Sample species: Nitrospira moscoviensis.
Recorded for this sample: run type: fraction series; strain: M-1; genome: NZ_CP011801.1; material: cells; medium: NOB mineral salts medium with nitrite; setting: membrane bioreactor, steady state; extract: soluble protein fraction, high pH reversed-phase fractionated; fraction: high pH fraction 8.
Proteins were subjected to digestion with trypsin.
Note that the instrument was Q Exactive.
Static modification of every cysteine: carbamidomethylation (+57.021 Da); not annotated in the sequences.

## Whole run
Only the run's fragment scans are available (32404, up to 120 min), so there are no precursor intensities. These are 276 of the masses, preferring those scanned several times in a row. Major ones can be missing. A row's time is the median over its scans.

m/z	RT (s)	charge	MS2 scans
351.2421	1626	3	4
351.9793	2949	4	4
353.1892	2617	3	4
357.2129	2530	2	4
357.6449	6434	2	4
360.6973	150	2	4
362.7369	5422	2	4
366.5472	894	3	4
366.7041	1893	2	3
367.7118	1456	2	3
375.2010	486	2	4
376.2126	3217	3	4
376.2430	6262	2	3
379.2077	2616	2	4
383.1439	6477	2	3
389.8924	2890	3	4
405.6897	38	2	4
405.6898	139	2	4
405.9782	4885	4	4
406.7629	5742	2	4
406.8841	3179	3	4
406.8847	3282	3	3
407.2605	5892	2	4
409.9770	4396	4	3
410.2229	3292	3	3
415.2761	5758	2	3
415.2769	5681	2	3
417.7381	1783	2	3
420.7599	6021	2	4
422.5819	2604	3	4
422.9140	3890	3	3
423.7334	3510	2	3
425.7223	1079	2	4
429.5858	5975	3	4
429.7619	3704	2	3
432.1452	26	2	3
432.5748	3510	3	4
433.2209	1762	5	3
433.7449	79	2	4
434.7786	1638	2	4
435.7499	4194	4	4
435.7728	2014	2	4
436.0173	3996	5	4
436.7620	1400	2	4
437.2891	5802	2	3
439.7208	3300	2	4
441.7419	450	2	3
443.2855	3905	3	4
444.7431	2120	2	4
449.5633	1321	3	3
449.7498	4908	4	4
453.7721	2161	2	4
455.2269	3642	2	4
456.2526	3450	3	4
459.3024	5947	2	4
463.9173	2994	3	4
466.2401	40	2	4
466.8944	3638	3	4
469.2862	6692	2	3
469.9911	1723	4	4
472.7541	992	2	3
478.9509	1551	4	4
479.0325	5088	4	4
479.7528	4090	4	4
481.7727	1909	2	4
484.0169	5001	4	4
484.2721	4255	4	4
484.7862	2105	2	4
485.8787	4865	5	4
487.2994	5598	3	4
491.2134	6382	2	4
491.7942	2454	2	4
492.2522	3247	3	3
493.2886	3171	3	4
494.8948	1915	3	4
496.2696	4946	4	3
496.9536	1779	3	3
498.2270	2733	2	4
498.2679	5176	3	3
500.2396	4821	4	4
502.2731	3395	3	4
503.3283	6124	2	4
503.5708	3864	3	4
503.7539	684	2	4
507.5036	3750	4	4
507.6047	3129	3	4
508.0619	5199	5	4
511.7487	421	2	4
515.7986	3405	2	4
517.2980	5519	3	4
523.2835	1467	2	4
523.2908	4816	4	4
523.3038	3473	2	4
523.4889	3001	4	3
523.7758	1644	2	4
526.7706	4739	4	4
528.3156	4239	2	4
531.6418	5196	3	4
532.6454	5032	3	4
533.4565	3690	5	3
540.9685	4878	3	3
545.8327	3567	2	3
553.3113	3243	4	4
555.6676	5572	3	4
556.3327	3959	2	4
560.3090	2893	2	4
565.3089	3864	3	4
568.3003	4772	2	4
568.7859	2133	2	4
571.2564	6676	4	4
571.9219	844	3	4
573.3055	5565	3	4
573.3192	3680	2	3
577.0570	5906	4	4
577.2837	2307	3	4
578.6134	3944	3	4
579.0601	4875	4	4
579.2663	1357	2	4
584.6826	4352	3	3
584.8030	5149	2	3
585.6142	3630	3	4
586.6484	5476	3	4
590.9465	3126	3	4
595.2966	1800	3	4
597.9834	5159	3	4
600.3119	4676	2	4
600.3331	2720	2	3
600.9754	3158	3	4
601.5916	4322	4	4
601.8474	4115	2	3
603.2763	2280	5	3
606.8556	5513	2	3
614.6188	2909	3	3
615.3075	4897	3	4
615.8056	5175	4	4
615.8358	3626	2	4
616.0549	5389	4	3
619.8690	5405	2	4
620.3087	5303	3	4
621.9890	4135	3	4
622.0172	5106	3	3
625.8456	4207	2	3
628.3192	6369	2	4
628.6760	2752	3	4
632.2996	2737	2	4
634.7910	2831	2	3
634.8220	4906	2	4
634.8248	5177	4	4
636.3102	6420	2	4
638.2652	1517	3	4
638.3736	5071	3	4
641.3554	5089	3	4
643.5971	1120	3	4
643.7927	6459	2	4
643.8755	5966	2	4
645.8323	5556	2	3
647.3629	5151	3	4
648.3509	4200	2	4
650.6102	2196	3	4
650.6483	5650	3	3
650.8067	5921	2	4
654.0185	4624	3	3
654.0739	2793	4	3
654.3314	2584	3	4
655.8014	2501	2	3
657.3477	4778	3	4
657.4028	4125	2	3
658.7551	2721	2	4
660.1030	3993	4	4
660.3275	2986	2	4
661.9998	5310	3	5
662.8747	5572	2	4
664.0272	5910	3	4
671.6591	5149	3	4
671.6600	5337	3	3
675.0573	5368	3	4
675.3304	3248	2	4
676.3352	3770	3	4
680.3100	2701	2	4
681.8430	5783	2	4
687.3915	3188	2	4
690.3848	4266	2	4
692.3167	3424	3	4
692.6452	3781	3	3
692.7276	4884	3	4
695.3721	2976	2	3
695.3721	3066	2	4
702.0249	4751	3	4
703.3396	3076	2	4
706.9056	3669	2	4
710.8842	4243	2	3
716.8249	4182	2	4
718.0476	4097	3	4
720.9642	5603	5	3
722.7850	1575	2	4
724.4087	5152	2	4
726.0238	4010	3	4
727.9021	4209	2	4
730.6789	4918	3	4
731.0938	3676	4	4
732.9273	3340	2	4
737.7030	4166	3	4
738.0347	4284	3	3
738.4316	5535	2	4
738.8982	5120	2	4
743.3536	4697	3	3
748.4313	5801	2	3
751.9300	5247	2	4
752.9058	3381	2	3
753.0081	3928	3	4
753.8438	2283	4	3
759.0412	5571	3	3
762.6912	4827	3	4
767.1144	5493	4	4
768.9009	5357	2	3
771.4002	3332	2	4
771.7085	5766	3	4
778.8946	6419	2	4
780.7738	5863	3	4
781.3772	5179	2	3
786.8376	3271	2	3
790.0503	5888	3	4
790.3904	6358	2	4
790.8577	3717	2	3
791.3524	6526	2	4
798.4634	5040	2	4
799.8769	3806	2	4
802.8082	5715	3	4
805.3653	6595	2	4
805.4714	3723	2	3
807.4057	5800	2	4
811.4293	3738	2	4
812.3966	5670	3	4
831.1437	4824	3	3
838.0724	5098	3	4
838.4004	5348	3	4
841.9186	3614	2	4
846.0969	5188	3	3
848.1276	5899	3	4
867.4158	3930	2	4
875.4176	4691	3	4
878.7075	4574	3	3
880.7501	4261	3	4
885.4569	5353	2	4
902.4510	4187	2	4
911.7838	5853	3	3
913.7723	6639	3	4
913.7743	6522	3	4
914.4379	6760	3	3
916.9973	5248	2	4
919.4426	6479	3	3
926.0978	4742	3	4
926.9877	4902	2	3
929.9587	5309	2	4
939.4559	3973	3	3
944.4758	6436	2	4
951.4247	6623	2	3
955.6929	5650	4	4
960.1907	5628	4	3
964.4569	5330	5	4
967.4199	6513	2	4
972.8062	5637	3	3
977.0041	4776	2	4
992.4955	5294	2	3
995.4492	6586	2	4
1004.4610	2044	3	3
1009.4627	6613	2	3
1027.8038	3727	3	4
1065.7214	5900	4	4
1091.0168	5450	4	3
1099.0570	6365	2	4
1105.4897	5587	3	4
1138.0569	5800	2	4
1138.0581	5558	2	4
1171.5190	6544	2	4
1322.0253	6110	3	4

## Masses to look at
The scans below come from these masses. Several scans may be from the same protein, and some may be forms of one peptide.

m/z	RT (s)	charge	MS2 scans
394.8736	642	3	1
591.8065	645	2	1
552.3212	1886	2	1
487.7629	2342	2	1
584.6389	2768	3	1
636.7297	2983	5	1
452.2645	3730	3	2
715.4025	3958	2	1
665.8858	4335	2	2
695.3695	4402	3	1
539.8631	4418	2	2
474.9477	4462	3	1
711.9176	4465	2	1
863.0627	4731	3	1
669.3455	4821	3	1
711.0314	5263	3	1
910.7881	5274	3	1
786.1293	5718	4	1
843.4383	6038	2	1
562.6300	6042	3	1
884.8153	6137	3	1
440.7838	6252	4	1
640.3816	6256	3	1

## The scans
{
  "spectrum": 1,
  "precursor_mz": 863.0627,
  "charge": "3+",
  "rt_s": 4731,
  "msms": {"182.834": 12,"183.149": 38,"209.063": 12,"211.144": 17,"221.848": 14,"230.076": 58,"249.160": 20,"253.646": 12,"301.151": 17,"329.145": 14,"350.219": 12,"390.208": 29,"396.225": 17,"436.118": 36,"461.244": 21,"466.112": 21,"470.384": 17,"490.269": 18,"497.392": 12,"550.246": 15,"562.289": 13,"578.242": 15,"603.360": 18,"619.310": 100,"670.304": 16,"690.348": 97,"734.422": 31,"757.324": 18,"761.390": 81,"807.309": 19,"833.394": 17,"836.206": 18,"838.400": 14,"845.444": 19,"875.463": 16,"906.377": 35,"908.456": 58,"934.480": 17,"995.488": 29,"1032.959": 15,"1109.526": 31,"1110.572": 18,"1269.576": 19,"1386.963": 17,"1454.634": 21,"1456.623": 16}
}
Ranking: no reliable match

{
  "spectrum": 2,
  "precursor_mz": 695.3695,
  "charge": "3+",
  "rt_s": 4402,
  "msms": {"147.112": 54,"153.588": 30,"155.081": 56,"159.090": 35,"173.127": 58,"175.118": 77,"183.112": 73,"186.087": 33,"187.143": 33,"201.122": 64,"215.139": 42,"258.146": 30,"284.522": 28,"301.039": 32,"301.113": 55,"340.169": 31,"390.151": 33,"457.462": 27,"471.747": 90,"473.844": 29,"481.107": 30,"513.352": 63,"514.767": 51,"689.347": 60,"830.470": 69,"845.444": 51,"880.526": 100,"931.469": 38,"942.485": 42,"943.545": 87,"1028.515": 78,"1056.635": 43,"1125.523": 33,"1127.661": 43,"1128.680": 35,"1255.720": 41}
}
Ranking:
1. LSADGGADAAQAILTTDLRPK, 90%
Source protein: Arginine biosynthesis bifunctional protein ArgJ (argJ, A0A0K2GBD1)
Peak labels: 943.545 = y8; 183.112 = b2-H2O; 830.470 = y7; 201.122 = b2; 513.352 = y4; 173.127 = a2; 301.113 = int ADGG; 147.112 = y1; 1056.635 = y9; 1127.661 = y10; 942.485 = y19^2+; 1255.720 = y11; 186.087 = int GGA

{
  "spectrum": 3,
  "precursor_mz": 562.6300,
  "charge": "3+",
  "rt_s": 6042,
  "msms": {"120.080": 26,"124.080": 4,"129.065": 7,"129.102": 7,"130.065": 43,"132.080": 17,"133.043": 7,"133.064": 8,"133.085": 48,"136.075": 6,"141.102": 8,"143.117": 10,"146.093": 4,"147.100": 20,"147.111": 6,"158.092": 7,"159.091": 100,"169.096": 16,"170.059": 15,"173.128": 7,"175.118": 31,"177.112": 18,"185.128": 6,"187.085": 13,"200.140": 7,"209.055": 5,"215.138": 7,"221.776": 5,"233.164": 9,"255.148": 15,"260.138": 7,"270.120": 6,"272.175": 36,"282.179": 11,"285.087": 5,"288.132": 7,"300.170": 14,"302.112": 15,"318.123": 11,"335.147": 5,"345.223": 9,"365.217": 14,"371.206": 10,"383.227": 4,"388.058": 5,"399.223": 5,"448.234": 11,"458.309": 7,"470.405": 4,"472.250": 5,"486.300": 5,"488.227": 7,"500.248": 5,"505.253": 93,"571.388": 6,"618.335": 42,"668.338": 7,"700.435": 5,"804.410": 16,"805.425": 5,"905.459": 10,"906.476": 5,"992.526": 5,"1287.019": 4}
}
Ranking:
1. WIAEPALTWIGLCR, 99%
Source protein: Putative Helicase (C-terminal) (NITMOv2_2415, A0A0K2GCZ6)
Peak labels: 159.091 = imm W; 505.253 = y4; 618.335 = y5; 272.175 = a2; 175.118 = y1; 804.410 = y6; 169.096 = int PA; 300.170 = b2; 318.123 = y2-NH3; 448.234 = y3; 282.179 = int PAL; 905.459 = y7; 371.206 = b3; 141.102 = int PA-CO; 288.132 = int TW; 488.227 = y4-NH3; 668.338 = b6; 215.138 = int LT; 158.092 = y1-NH3; 260.138 = int TW-CO; 133.043 = imm C(cam); 185.128 = int IA; 270.120 = int TW-H2O; 500.248 = b4; 335.147 = y2; 472.250 = a4; 383.227 = int PALT

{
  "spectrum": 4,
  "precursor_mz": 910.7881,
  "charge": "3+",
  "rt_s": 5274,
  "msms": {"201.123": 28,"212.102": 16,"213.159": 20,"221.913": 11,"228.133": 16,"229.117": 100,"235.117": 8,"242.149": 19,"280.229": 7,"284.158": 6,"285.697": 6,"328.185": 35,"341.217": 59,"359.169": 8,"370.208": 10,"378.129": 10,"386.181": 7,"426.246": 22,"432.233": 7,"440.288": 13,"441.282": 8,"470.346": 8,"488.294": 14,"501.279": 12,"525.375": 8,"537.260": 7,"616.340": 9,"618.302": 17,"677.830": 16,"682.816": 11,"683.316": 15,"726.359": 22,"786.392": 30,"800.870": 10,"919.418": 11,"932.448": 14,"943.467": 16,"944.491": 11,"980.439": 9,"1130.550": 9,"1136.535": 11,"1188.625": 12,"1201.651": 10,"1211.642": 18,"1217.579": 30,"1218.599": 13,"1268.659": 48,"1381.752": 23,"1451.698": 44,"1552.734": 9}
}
Ranking:
1. VEVLQQFGYLTPHGQLTAEGEWAR as its M+1 isotope, 70%
2. VEVLQ[+0.9840]QFGYLTPHGQLTAEGEWAR, 10%
3. VEVLQQ[+0.9840]FGYLTPHGQLTAEGEWAR, 10%
Source protein: Putative Helicase (C-terminal) (NITMOv2_2415, A0A0K2GCZ6)
Peak labels (first sequence): 229.117 = b2; 341.217 = int VLQ; 1451.698 = y13; 328.185 = b3; 1217.579 = y11; 201.123 = a2; 726.359 = y13^2+; 618.302 = y5; 677.830 = y12^2+; 943.467 = y17^2+; 1136.535 = y20-NH3^2+; 919.418 = y8; 370.208 = int LQQ; 1552.734 = y14; 432.233 = y3

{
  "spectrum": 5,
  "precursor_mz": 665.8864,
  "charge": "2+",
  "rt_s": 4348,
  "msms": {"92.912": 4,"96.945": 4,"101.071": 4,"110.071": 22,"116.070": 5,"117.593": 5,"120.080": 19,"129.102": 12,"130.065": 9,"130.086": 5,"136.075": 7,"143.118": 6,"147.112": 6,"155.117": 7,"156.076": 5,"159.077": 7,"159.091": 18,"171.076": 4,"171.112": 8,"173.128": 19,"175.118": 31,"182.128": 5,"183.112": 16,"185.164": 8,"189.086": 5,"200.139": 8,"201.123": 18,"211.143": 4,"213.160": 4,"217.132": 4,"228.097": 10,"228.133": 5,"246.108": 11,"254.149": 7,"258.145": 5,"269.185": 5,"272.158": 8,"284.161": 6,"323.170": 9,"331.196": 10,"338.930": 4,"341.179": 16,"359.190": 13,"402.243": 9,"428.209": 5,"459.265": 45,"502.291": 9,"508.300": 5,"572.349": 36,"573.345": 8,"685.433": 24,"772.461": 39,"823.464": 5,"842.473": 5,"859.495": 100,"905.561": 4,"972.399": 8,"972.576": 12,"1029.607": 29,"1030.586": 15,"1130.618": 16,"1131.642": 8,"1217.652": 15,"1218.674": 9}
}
Ranking:
1. ISTGLSSLLGQVR, 99%
Source protein: Putative Helicase (C-terminal) (NITMOv2_2415, A0A0K2GCZ6)
Peak labels: 859.495 = y8; 459.265 = y4; 772.461 = y7; 572.349 = y5; 175.118 = y1; 1029.607 = y10; 685.433 = y6; 173.128 = a2; 201.123 = b2; 341.179 = b4-H2O; 183.112 = b2-H2O; 359.190 = b4; 972.576 = y9; 246.108 = int STG; 228.097 = int STG-H2O; 331.196 = a4; 402.243 = y3; 200.139 = int QV-CO; 171.112 = int GL; 272.158 = int TGL; 254.149 = int TGL-H2O; 159.077 = int TG; 284.161 = b3-H2O; 143.118 = int GL-CO; 842.473 = y8-NH3; 258.145 = int GLS; 228.133 = int QV; 189.086 = int ST; 101.071 = imm Q; 171.076 = int ST-H2O

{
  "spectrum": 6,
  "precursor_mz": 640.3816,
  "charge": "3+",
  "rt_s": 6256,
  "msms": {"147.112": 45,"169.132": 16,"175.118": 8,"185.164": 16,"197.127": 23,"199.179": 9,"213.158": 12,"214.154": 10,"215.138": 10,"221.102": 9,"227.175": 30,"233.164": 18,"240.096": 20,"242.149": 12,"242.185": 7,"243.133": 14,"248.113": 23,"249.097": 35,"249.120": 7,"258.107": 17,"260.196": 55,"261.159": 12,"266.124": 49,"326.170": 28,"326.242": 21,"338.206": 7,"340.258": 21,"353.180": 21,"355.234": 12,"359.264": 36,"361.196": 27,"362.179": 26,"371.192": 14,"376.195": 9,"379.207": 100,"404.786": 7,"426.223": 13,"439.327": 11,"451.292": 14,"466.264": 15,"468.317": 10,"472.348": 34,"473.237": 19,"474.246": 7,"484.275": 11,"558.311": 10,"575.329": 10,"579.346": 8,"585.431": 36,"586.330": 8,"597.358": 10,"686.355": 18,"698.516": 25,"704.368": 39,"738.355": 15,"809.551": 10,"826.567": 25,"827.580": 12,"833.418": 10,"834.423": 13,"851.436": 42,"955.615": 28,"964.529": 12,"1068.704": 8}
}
Ranking:
1. QHIPVEFLEQILLVLK, 99%
Source protein: Putative HTH-type transcriptional regulator rrf2-like (NITMOv2_3195, A0A0K2GFG9)
Peak labels: 379.207 = b3; 260.196 = y2; 266.124 = b2; 147.112 = y1; 851.436 = b7; 704.368 = b6; 585.431 = y5; 359.264 = y3; 249.097 = b2-NH3; 472.348 = y4; 227.175 = int IL; 326.170 = int PVE; 955.615 = y8; 361.196 = b3-H2O; 362.179 = b3-NH3; 698.516 = y6; 826.567 = y7; 248.113 = b2-H2O; 197.127 = int PV; 353.180 = int LEQ-H2O; 326.242 = int LLV; 340.258 = int ILL; 240.096 = int EQ-H2O; 473.237 = int PVEF; 686.355 = b6-H2O; 233.164 = int FL-CO; 258.107 = int EQ; 169.132 = int PV-CO; 185.164 = int LV-CO; 371.192 = int LEQ; 243.133 = int LE; 426.223 = b7^2+; 261.159 = int FL; 964.529 = b8; 213.158 = int LV; 242.149 = int QI; 355.234 = int QIL; 439.327 = int ILLV; 484.275 = int LEQI; 468.317 = int QILL; 809.551 = y7-NH3; 575.329 = b5; 215.138 = int LE-CO; 214.154 = int QI-CO; 199.179 = int IL-CO; 1068.704 = y9; 242.185 = y2-H2O; 474.246 = b8-NH3^2+

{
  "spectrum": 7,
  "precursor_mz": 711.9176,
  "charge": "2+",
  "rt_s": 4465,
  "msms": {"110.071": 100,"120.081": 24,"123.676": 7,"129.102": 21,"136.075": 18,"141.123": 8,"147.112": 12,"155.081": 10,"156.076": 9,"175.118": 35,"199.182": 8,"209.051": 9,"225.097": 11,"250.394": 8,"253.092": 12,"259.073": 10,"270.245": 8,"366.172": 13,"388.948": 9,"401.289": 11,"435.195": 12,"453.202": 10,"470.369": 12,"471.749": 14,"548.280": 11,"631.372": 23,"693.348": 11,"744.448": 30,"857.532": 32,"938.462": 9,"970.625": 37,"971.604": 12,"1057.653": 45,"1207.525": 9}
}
Ranking:
1. IDHSLLITELIR, 99%
Source protein: Putative Helicase (C-terminal) (NITMOv2_2415, A0A0K2GCZ6)
Peak labels: 110.071 = imm H; 1057.653 = y9; 970.625 = y8; 175.118 = y1; 857.532 = y7; 744.448 = y6; 631.372 = y5; 366.172 = b3; 253.092 = int DH; 435.195 = b4-H2O; 548.280 = b5-H2O; 225.097 = int HS; 401.289 = y3; 453.202 = b4

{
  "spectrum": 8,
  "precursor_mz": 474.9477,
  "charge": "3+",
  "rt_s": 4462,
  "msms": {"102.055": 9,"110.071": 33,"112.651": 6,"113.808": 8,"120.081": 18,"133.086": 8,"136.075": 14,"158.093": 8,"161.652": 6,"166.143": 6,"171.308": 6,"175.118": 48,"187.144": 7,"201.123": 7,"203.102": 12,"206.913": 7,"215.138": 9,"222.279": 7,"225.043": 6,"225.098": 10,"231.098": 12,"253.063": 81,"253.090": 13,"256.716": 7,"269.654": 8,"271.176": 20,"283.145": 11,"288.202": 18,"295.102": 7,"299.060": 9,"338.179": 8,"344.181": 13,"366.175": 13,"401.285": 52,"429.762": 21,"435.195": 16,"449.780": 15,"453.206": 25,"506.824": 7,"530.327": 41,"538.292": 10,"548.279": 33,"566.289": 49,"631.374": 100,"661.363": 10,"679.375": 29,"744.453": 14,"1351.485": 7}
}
Same neutral mass as scan 7, in a different charge state and at about the same time. The peaks in common include that scan's b3, b4, y1, y3, y5 and y6.
Ranking:
1. IDHSLLITELIR, 99%
Source protein: Putative Helicase (C-terminal) (NITMOv2_2415, A0A0K2GCZ6)
Peak labels: 631.374 = y5; 401.285 = y3; 566.289 = b5; 175.118 = y1; 530.327 = y4; 548.279 = b5-H2O; 110.071 = imm H; 679.375 = b6; 453.206 = b4; 271.176 = y2-NH3; 288.202 = y2; 435.195 = b4-H2O; 744.453 = y6; 366.175 = b3; 253.090 = int DH; 344.181 = int ITE; 203.102 = int TE-CO; 231.098 = int TE; 538.292 = a5; 225.098 = int HS; 661.363 = b6-H2O; 215.138 = int IT; 102.055 = imm E; 158.093 = y1-NH3; 338.179 = a3; 201.123 = a2; 187.144 = int IT-CO

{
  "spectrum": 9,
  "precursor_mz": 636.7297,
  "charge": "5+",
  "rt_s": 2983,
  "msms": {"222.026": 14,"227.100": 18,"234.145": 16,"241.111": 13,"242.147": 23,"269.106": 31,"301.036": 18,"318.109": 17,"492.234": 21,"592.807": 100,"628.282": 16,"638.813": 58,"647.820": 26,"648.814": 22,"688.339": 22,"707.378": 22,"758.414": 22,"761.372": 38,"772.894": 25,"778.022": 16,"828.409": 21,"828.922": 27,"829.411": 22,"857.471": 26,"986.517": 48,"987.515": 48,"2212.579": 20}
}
Ranking: no peptide assigned

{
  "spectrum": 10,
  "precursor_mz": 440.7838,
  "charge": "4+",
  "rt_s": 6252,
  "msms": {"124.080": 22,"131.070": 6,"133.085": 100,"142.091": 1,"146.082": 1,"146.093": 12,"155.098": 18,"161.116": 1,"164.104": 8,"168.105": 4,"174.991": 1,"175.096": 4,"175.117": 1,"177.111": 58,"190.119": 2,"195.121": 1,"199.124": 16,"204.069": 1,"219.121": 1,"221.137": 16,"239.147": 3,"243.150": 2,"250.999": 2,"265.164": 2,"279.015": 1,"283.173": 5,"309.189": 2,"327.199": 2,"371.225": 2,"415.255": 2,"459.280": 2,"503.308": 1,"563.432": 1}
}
Ranking: unassigned

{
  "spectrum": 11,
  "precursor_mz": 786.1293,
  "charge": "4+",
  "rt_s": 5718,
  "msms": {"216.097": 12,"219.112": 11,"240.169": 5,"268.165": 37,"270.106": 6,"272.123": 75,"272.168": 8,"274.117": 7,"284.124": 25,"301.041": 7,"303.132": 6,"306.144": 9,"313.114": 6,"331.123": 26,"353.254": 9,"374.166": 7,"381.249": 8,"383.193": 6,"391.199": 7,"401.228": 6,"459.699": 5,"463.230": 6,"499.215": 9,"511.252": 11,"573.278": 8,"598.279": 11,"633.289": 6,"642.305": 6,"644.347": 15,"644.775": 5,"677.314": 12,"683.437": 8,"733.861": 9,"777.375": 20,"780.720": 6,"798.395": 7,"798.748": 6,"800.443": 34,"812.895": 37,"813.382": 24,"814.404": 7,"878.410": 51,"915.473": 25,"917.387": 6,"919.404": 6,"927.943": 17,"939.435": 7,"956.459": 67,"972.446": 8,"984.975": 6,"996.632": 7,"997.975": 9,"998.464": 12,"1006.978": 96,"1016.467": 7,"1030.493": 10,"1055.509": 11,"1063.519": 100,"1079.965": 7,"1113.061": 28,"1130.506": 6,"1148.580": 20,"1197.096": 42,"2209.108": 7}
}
Ranking:
1. AEAFSGADPAVLTGVMASIAHDDDRPGAFPR, 99%
Source protein: Putative Helicase (C-terminal) (NITMOv2_2415, A0A0K2GCZ6)
Peak labels: 1063.519 = y20^2+; 1006.978 = y19^2+; 272.123 = b3; 956.459 = y18^2+; 878.410 = y16^2+; 1197.096 = y23^2+; 812.895 = y15^2+; 268.165 = int PAV; 800.443 = y7; 1113.061 = y21^2+; 331.123 = int SGAD; 284.124 = int ADP; 915.473 = y8; 777.375 = y14^2+; 1148.580 = y22^2+; 927.943 = y17^2+; 644.347 = y6; 216.097 = int SGA; 677.314 = y12^2+; 998.464 = b11-H2O; 219.112 = int AF; 1030.493 = y9; 733.861 = y13^2+; 997.975 = y19-H2O^2+; 306.144 = int AFS; 573.278 = y10^2+; 381.249 = int PAVL; 272.168 = y2; 1016.467 = b11; 798.395 = y23^3+; 917.387 = b10; 401.228 = y3-H2O; 383.193 = int DPAV; 633.289 = y11-NH3^2+

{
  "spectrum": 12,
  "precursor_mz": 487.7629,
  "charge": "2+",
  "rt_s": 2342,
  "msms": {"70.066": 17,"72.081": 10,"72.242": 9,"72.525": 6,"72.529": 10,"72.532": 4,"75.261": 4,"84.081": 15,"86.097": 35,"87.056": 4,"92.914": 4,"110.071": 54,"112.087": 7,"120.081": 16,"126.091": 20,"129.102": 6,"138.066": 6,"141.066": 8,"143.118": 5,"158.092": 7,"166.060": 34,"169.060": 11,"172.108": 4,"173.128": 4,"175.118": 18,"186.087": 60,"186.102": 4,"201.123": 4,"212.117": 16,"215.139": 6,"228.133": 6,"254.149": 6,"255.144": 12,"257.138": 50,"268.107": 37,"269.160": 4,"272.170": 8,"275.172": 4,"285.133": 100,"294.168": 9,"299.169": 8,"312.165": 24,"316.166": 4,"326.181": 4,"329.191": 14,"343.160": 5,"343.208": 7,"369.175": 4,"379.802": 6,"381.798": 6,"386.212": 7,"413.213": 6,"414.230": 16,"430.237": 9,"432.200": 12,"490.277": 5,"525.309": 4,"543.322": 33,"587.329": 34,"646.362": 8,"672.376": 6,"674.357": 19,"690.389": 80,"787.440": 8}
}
Ranking:
1. FHFLTPGR, 99%
Source protein: Putative Helicase (C-terminal) (NITMOv2_2415, A0A0K2GCZ6)
Peak labels: 285.133 = b2; 690.389 = y6; 110.071 = imm H; 257.138 = a2; 86.097 = imm L/I; 543.322 = y5; 312.165 = y3-NH3; 175.118 = y1; 70.066 = imm P; 120.081 = imm F; 414.230 = y7^2+; 329.191 = y3; 432.200 = b3; 430.237 = y4; 158.092 = y1-NH3; 112.087 = imm R-NH3; 215.139 = int LT; 413.213 = y4-NH3; 672.376 = y6-H2O; 525.309 = y5-H2O

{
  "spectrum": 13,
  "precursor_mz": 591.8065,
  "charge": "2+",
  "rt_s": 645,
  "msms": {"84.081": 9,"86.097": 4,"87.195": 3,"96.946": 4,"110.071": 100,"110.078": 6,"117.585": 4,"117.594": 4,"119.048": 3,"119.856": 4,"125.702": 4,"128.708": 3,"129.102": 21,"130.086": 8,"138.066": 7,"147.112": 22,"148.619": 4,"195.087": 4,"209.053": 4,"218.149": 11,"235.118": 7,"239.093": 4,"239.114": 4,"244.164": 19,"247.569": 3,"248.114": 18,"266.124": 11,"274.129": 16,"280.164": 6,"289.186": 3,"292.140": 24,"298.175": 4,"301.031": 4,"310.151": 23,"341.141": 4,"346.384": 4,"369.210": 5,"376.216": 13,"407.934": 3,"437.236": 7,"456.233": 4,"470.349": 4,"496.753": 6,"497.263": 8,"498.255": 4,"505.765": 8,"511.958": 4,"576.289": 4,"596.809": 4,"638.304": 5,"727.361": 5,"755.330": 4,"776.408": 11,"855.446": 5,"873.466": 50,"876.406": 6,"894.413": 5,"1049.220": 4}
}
Ranking:
1. ATHPSLAESAAK, 99%
Source protein: Putative Helicase (C-terminal) (NITMOv2_2415, A0A0K2GCZ6)
Peak labels: 110.071 = imm H; 873.466 = y9; 292.140 = b3-H2O; 310.151 = b3; 147.112 = y1; 129.102 = y1-H2O; 376.216 = y4; 218.149 = y2; 776.408 = y8; 84.081 = imm K-NH3; 505.765 = y10^2+; 130.086 = y1-NH3; 437.236 = y9^2+; 235.118 = int HP; 280.164 = int PSL-H2O; 855.446 = y9-H2O; 369.210 = int PSLA; 298.175 = int PSL; 498.255 = int PSLAE; 239.114 = int TH; 86.097 = imm L/I; 289.186 = y3

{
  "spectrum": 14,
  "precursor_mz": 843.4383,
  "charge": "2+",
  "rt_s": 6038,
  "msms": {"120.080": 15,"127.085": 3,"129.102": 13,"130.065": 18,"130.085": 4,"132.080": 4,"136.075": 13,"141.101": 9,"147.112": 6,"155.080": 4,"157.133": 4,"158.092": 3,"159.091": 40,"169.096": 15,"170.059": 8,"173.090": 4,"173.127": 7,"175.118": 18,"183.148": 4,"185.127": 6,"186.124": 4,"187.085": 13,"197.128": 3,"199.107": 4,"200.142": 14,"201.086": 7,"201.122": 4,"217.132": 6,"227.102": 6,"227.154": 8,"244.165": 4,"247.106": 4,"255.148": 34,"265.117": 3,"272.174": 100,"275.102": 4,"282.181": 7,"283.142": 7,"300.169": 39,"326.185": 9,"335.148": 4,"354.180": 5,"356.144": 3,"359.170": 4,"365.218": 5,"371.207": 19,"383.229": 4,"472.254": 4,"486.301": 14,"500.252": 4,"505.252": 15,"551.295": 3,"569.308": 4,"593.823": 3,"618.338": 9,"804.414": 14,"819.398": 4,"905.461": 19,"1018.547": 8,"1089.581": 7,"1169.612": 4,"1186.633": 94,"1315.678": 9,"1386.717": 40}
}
The same neutral mass as scan 3, in a different charge state and at about the same time. Recurring here: scan 3's b3, b4, y1, y2, y4, y5, y6 and y7.
Ranking:
1. WIAEPALTWIGLCR, 99%
Source protein: Putative Helicase (C-terminal) (NITMOv2_2415, A0A0K2GCZ6)
Peak labels: 272.174 = a2; 1186.633 = y10; 159.091 = imm W; 1386.717 = y12; 300.169 = b2; 371.207 = b3; 905.461 = y7; 175.118 = y1; 505.252 = y4; 169.096 = int PA; 804.414 = y6; 141.101 = int PA-CO; 1315.678 = y11; 618.338 = y5; 1018.547 = y8; 282.181 = int PAL; 201.086 = int AE; 1089.581 = y9; 185.127 = int IA; 227.102 = int EP; 335.148 = y2; 383.229 = int PALT; 1169.612 = y10-NH3; 173.090 = int AE-CO; 157.133 = int IA-CO; 199.107 = int EP-CO; 569.308 = int PALTW; 472.254 = a4; 500.252 = b4; 593.823 = y10^2+; 158.092 = y1-NH3

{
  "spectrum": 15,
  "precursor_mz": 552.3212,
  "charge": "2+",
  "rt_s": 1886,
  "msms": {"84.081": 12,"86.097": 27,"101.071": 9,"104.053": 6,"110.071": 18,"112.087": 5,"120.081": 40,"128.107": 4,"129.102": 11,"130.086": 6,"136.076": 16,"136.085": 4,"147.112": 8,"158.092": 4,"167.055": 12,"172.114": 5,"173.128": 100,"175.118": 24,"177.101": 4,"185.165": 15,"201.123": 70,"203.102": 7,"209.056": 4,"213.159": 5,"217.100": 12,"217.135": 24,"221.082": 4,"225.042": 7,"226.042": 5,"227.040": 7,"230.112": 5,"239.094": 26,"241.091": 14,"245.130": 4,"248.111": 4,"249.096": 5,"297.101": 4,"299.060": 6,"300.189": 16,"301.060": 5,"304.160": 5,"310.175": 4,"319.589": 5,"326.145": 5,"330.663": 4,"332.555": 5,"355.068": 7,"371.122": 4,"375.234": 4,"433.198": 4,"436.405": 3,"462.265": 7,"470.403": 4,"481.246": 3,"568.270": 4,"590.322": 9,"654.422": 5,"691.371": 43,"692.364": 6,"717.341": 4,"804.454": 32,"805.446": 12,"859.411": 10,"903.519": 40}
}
Ranking:
1. TVVITQSSIR, 99%
Source protein: Putative Helicase (C-terminal) (NITMOv2_2415, A0A0K2GCZ6)
Peak labels: 173.128 = a2; 201.123 = b2; 691.371 = y6; 903.519 = y8; 804.454 = y7; 86.097 = imm L/I; 175.118 = y1; 300.189 = b3; 185.165 = int VI-CO; 101.071 = imm Q; 590.322 = y5; 462.265 = y4; 112.087 = imm R-NH3; 230.112 = int TQ; 213.159 = int VI; 375.234 = y3; 158.092 = y1-NH3

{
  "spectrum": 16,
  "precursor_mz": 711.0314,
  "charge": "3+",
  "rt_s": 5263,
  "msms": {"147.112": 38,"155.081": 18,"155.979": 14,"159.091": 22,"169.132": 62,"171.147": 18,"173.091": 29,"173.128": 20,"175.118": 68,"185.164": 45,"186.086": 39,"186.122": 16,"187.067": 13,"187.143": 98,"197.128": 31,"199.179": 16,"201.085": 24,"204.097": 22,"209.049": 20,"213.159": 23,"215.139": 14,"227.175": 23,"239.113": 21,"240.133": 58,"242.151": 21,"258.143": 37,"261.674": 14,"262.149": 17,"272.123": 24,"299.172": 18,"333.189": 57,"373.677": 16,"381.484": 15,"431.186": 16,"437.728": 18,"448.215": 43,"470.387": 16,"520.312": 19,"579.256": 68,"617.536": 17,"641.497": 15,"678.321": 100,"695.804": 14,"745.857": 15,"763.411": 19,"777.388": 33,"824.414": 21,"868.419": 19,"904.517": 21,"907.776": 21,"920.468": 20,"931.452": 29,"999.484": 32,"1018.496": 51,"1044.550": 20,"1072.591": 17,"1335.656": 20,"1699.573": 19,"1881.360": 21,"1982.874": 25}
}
Ranking:
1. GSLLWTHFGISGPVVMDASR as its M+1 isotope, 99%
Source protein: Putative Oxidoreductase with FAD/NAD(P)-binding domain (NITMOv2_4645, A0A0K2GJ98)
Peak labels: 678.321 = y6; 175.118 = y1; 579.256 = y5; 240.133 = b3-H2O; 333.189 = y3; 1018.496 = y10; 448.215 = y4; 258.143 = b3; 777.388 = y7; 999.484 = b9; 931.452 = y9; 159.091 = imm W; 1335.656 = y13; 437.728 = y8^2+; 262.149 = y2; 431.186 = y4-NH3

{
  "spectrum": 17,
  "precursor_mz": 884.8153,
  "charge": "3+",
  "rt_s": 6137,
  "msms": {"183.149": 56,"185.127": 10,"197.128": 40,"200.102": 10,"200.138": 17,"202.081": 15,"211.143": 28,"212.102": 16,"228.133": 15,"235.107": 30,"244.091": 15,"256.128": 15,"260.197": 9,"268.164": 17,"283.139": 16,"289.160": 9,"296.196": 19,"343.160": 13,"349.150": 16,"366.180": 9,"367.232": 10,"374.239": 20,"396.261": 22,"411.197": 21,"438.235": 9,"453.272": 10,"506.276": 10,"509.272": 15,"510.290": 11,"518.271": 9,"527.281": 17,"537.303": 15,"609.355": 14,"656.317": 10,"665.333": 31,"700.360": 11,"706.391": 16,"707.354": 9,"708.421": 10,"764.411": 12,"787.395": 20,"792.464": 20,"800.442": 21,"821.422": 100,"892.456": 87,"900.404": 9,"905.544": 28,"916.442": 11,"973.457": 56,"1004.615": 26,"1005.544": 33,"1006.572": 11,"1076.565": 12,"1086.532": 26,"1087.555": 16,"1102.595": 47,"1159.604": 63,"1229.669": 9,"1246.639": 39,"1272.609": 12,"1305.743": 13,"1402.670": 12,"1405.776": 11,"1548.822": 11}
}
Ranking:
1. KPGIPDLALVVSDVSGPIAGVFTQNR as its M+2 isotope, 90%
Source protein: Arginine biosynthesis bifunctional protein ArgJ (argJ, A0A0K2GBD1)
Peak labels: 821.422 = y7; 892.456 = y8; 1159.604 = y11; 183.149 = int IP-CO; 1102.595 = y10; 1246.639 = y12; 1005.544 = y9; 665.333 = y5; 211.143 = int IP; 905.544 = b9; 1004.615 = b10; 396.261 = b4; 792.464 = b8; 268.164 = int PGI; 228.133 = int AGV; 609.355 = int PDLALV; 1305.743 = b13; 764.411 = y6; 510.290 = int PDLAL; 453.272 = b9^2+; 185.127 = int LA; 289.160 = y2; 518.271 = y4; 1229.669 = b25-H2O^2+

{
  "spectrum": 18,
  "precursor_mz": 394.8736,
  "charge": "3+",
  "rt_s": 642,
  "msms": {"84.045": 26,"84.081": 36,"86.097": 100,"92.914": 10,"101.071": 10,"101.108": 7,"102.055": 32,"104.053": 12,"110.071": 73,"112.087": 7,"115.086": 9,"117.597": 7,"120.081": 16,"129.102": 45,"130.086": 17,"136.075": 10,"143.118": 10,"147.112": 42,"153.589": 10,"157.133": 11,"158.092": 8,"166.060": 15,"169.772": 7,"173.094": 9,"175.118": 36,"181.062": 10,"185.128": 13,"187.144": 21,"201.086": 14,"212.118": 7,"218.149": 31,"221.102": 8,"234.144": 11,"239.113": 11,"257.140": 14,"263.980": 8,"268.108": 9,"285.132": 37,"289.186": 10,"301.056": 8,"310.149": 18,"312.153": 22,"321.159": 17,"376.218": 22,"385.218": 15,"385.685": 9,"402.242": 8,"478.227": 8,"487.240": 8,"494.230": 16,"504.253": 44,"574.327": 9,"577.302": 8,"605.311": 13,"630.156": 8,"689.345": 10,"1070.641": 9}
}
The same neutral mass as scan 13, at another charge and at about the same time. The peaks in common include that scan's b3, y1, y2, y3 and y4.
Ranking:
1. ATHPSLAESAAK, 99%
Source protein: Putative Helicase (C-terminal) (NITMOv2_2415, A0A0K2GCZ6)
Peak labels: 86.097 = imm L/I; 110.071 = imm H; 129.102 = y1-H2O; 147.112 = y1; 84.081 = imm K-NH3; 102.055 = imm E; 218.149 = y2; 84.045 = imm E-H2O; 376.218 = y4; 310.149 = b3; 130.086 = y1-NH3; 494.230 = b5; 289.186 = y3; 173.094 = b2; 101.108 = imm K

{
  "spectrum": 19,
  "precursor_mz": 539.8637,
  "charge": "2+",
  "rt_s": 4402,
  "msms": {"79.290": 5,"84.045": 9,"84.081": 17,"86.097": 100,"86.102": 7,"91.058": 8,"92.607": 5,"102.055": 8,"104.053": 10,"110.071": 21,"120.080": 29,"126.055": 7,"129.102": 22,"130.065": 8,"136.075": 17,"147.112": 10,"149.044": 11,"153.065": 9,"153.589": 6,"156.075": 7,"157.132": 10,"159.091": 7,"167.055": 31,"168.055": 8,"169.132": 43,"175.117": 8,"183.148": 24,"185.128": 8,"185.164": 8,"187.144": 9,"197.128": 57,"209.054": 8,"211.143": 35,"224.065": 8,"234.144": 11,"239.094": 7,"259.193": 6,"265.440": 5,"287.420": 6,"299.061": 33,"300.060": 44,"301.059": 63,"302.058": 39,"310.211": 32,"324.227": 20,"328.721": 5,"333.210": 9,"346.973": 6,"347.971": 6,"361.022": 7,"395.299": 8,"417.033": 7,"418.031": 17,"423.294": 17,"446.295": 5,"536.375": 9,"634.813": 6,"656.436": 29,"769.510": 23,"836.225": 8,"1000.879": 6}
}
Ranking:
1. LPVLPILVSK, 99%
Source protein: Putative Helicase (C-terminal) (NITMOv2_2415, A0A0K2GCZ6)
Peak labels: 86.097 = imm L/I; 211.143 = b2; 310.211 = b3; 656.436 = y6; 183.148 = a2; 769.510 = y7; 129.102 = y1-H2O; 324.227 = int LPI; 423.294 = b4; 84.081 = imm K-NH3; 234.144 = y2; 147.112 = y1; 333.210 = y3; 395.299 = a4; 446.295 = y4; 328.721 = y6^2+

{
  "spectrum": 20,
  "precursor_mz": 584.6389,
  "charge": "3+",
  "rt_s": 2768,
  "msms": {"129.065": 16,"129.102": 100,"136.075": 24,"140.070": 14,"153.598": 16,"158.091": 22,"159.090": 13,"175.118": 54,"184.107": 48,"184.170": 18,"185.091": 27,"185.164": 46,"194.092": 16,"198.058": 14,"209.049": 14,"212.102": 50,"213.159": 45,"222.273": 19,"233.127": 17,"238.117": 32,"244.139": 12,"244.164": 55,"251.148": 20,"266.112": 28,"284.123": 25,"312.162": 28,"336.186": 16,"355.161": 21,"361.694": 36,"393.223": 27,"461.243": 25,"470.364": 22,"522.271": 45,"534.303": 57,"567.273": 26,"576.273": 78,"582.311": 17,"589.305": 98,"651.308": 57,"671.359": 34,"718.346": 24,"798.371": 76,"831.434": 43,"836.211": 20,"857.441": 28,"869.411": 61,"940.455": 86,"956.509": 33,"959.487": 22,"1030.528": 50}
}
Ranking:
1. KLDDIHAQLEPYGPR, 90%
Source protein: Putative Helicase (C-terminal) (NITMOv2_2415, A0A0K2GCZ6)
Peak labels: 589.305 = y5; 175.118 = y1; 1030.528 = y9; 831.434 = y7; 361.694 = b6^2+; 238.117 = y4-NH3^2+; 312.162 = y3-NH3; 461.243 = b8^2+; 718.346 = y6; 136.075 = imm Y; 959.487 = y8; 158.091 = y1-NH3; 582.311 = b10^2+
Probable co-eluting peptide: QTAAFEEFAR [z=2] - 393.223 = y3; 651.308 = y5; 798.371 = y6; 869.411 = y7; 940.455 = y8

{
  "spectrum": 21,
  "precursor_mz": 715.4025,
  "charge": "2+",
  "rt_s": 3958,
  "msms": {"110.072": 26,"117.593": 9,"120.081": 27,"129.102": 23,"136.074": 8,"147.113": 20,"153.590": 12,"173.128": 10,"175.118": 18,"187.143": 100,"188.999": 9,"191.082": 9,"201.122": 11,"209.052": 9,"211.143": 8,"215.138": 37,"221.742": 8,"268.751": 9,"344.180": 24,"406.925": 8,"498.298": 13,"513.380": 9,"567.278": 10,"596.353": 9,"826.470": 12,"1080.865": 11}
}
Ranking:
1. TLEFLSQIHTLK, 90%
Source protein: Putative Helicase (C-terminal) (NITMOv2_2415, A0A0K2GCZ6)
Peak labels: 187.143 = a2; 215.138 = b2; 120.081 = imm F; 110.072 = imm H; 344.180 = b3; 129.102 = y1-H2O; 147.113 = y1; 498.298 = y4; 826.470 = y7; 201.122 = int LS; 173.128 = int LS-CO

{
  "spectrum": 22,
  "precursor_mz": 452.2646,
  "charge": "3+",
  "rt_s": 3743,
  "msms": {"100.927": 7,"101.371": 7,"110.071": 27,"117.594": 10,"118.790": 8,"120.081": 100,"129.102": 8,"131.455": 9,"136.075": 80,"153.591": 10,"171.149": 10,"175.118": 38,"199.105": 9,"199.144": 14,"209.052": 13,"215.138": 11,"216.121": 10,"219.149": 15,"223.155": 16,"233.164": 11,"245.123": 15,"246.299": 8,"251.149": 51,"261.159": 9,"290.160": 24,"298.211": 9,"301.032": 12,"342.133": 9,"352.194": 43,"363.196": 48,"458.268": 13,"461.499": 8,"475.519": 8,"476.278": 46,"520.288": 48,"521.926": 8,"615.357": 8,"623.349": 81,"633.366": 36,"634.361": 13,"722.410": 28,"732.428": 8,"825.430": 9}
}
Ranking:
1. HLTPAIVFLTSR, 99%
Source protein: Putative Helicase (C-terminal) (NITMOv2_2415, A0A0K2GCZ6)
Peak labels: 120.081 = imm F; 623.349 = y5; 251.149 = b2; 363.196 = y3; 520.288 = b5; 476.278 = y4; 352.194 = b3; 175.118 = y1; 633.366 = b6; 722.410 = y6; 110.071 = imm H; 223.155 = a2; 245.123 = y2-NH3; 458.268 = y4-H2O; 215.138 = int LT; 233.164 = int FL-CO; 216.121 = b4-H2O^2+; 261.159 = int FL; 199.105 = int TP; 732.428 = b7; 615.357 = b6-H2O

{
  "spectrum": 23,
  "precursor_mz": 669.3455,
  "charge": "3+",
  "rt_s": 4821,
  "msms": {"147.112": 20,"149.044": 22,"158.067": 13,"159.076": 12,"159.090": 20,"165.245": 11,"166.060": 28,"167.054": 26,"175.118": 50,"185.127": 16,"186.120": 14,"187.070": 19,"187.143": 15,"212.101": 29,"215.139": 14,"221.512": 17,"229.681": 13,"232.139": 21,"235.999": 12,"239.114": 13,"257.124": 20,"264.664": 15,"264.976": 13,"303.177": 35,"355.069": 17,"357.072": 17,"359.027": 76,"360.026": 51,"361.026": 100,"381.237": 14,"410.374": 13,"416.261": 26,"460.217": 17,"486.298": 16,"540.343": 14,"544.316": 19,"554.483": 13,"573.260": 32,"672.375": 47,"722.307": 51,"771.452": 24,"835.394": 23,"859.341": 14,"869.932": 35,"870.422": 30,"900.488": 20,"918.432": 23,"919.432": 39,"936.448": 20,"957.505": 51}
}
Ranking:
1. SRDFTDLTIGEVQQIAGR, 99%
Source protein: Putative Helicase (C-terminal) (NITMOv2_2415, A0A0K2GCZ6)
Peak labels: 957.505 = y9; 722.307 = b6; 175.118 = y1; 672.375 = y6; 303.177 = y3; 416.261 = y4; 771.452 = y7; 918.432 = b8-H2O; 835.394 = b7; 232.139 = y2; 936.448 = b8; 900.488 = y8; 544.316 = y5; 460.217 = b8-NH3^2+

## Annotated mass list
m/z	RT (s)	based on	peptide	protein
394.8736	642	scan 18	ATHPSLAESAAK	Putative Helicase (C-terminal) (A0A0K2GCZ6)
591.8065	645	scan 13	ATHPSLAESAAK	Putative Helicase (C-terminal) (A0A0K2GCZ6)
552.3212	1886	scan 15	TVVITQSSIR	Putative Helicase (C-terminal) (A0A0K2GCZ6)
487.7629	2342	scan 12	FHFLTPGR	Putative Helicase (C-terminal) (A0A0K2GCZ6)
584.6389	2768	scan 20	KLDDIHAQLEPYGPR	Putative Helicase (C-terminal) (A0A0K2GCZ6)
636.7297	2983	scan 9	unlabelled	-
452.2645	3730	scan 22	HLTPAIVFLTSR	Putative Helicase (C-terminal) (A0A0K2GCZ6)
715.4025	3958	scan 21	TLEFLSQIHTLK	Putative Helicase (C-terminal) (A0A0K2GCZ6)
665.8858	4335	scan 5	ISTGLSSLLGQVR	Putative Helicase (C-terminal) (A0A0K2GCZ6)
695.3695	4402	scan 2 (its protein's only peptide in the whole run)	LSADGGADAAQAILTTDLRPK	argJ (rests on one peptide)
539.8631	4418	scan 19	LPVLPILVSK	Putative Helicase (C-terminal) (A0A0K2GCZ6)
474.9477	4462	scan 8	IDHSLLITELIR	Putative Helicase (C-terminal) (A0A0K2GCZ6)
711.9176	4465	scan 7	IDHSLLITELIR	Putative Helicase (C-terminal) (A0A0K2GCZ6)
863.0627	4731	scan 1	unlabelled	-
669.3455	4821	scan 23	SRDFTDLTIGEVQQIAGR	Putative Helicase (C-terminal) (A0A0K2GCZ6)
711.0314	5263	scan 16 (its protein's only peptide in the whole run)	GSLLWTHFGISGPVVMDASR as its M+1 isotope	Putative Oxidoreductase with FAD/NAD(P)-binding domain (A0A0K2GJ98) (rests on one peptide)
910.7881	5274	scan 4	VEVLQQFGYLTPHGQLTAEGEWAR as its M+1 isotope (uncertain)	Putative Helicase (C-terminal) (A0A0K2GCZ6)
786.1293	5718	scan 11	AEAFSGADPAVLTGVMASIAHDDDRPGAFPR	Putative Helicase (C-terminal) (A0A0K2GCZ6)
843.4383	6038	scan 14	WIAEPALTWIGLCR	Putative Helicase (C-terminal) (A0A0K2GCZ6)
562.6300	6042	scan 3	WIAEPALTWIGLCR	Putative Helicase (C-terminal) (A0A0K2GCZ6)
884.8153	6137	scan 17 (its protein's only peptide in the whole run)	KPGIPDLALVVSDVSGPIAGVFTQNR as its M+2 isotope	argJ (rests on one peptide)
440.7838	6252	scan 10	unlabelled	-
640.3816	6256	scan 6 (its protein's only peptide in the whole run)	QHIPVEFLEQILLVLK	Putative HTH-type transcriptional regulator rrf2-like (A0A0K2GFG9) (rests on one peptide)

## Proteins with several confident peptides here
- Scans 2 and 17: 2 peptides of Arginine biosynthesis bifunctional protein ArgJ (argJ, A0A0K2GBD1). These scans cover residues 25-50 and 136-156 of its 401 residues.
- Scans 3, 4, 5, 7, 8, 11, 12, 13, 14, 15, 18, 19, 20, 21, 22 and 23: 13 peptides of Putative Helicase (C-terminal) (NITMOv2_2415, A0A0K2GCZ6). These scans cover residues 18-29, 125-134, 136-153, 235-249, 286-293, 373-382, 445-468, 472-527, 553-566 and 582-605 of its 619 residues.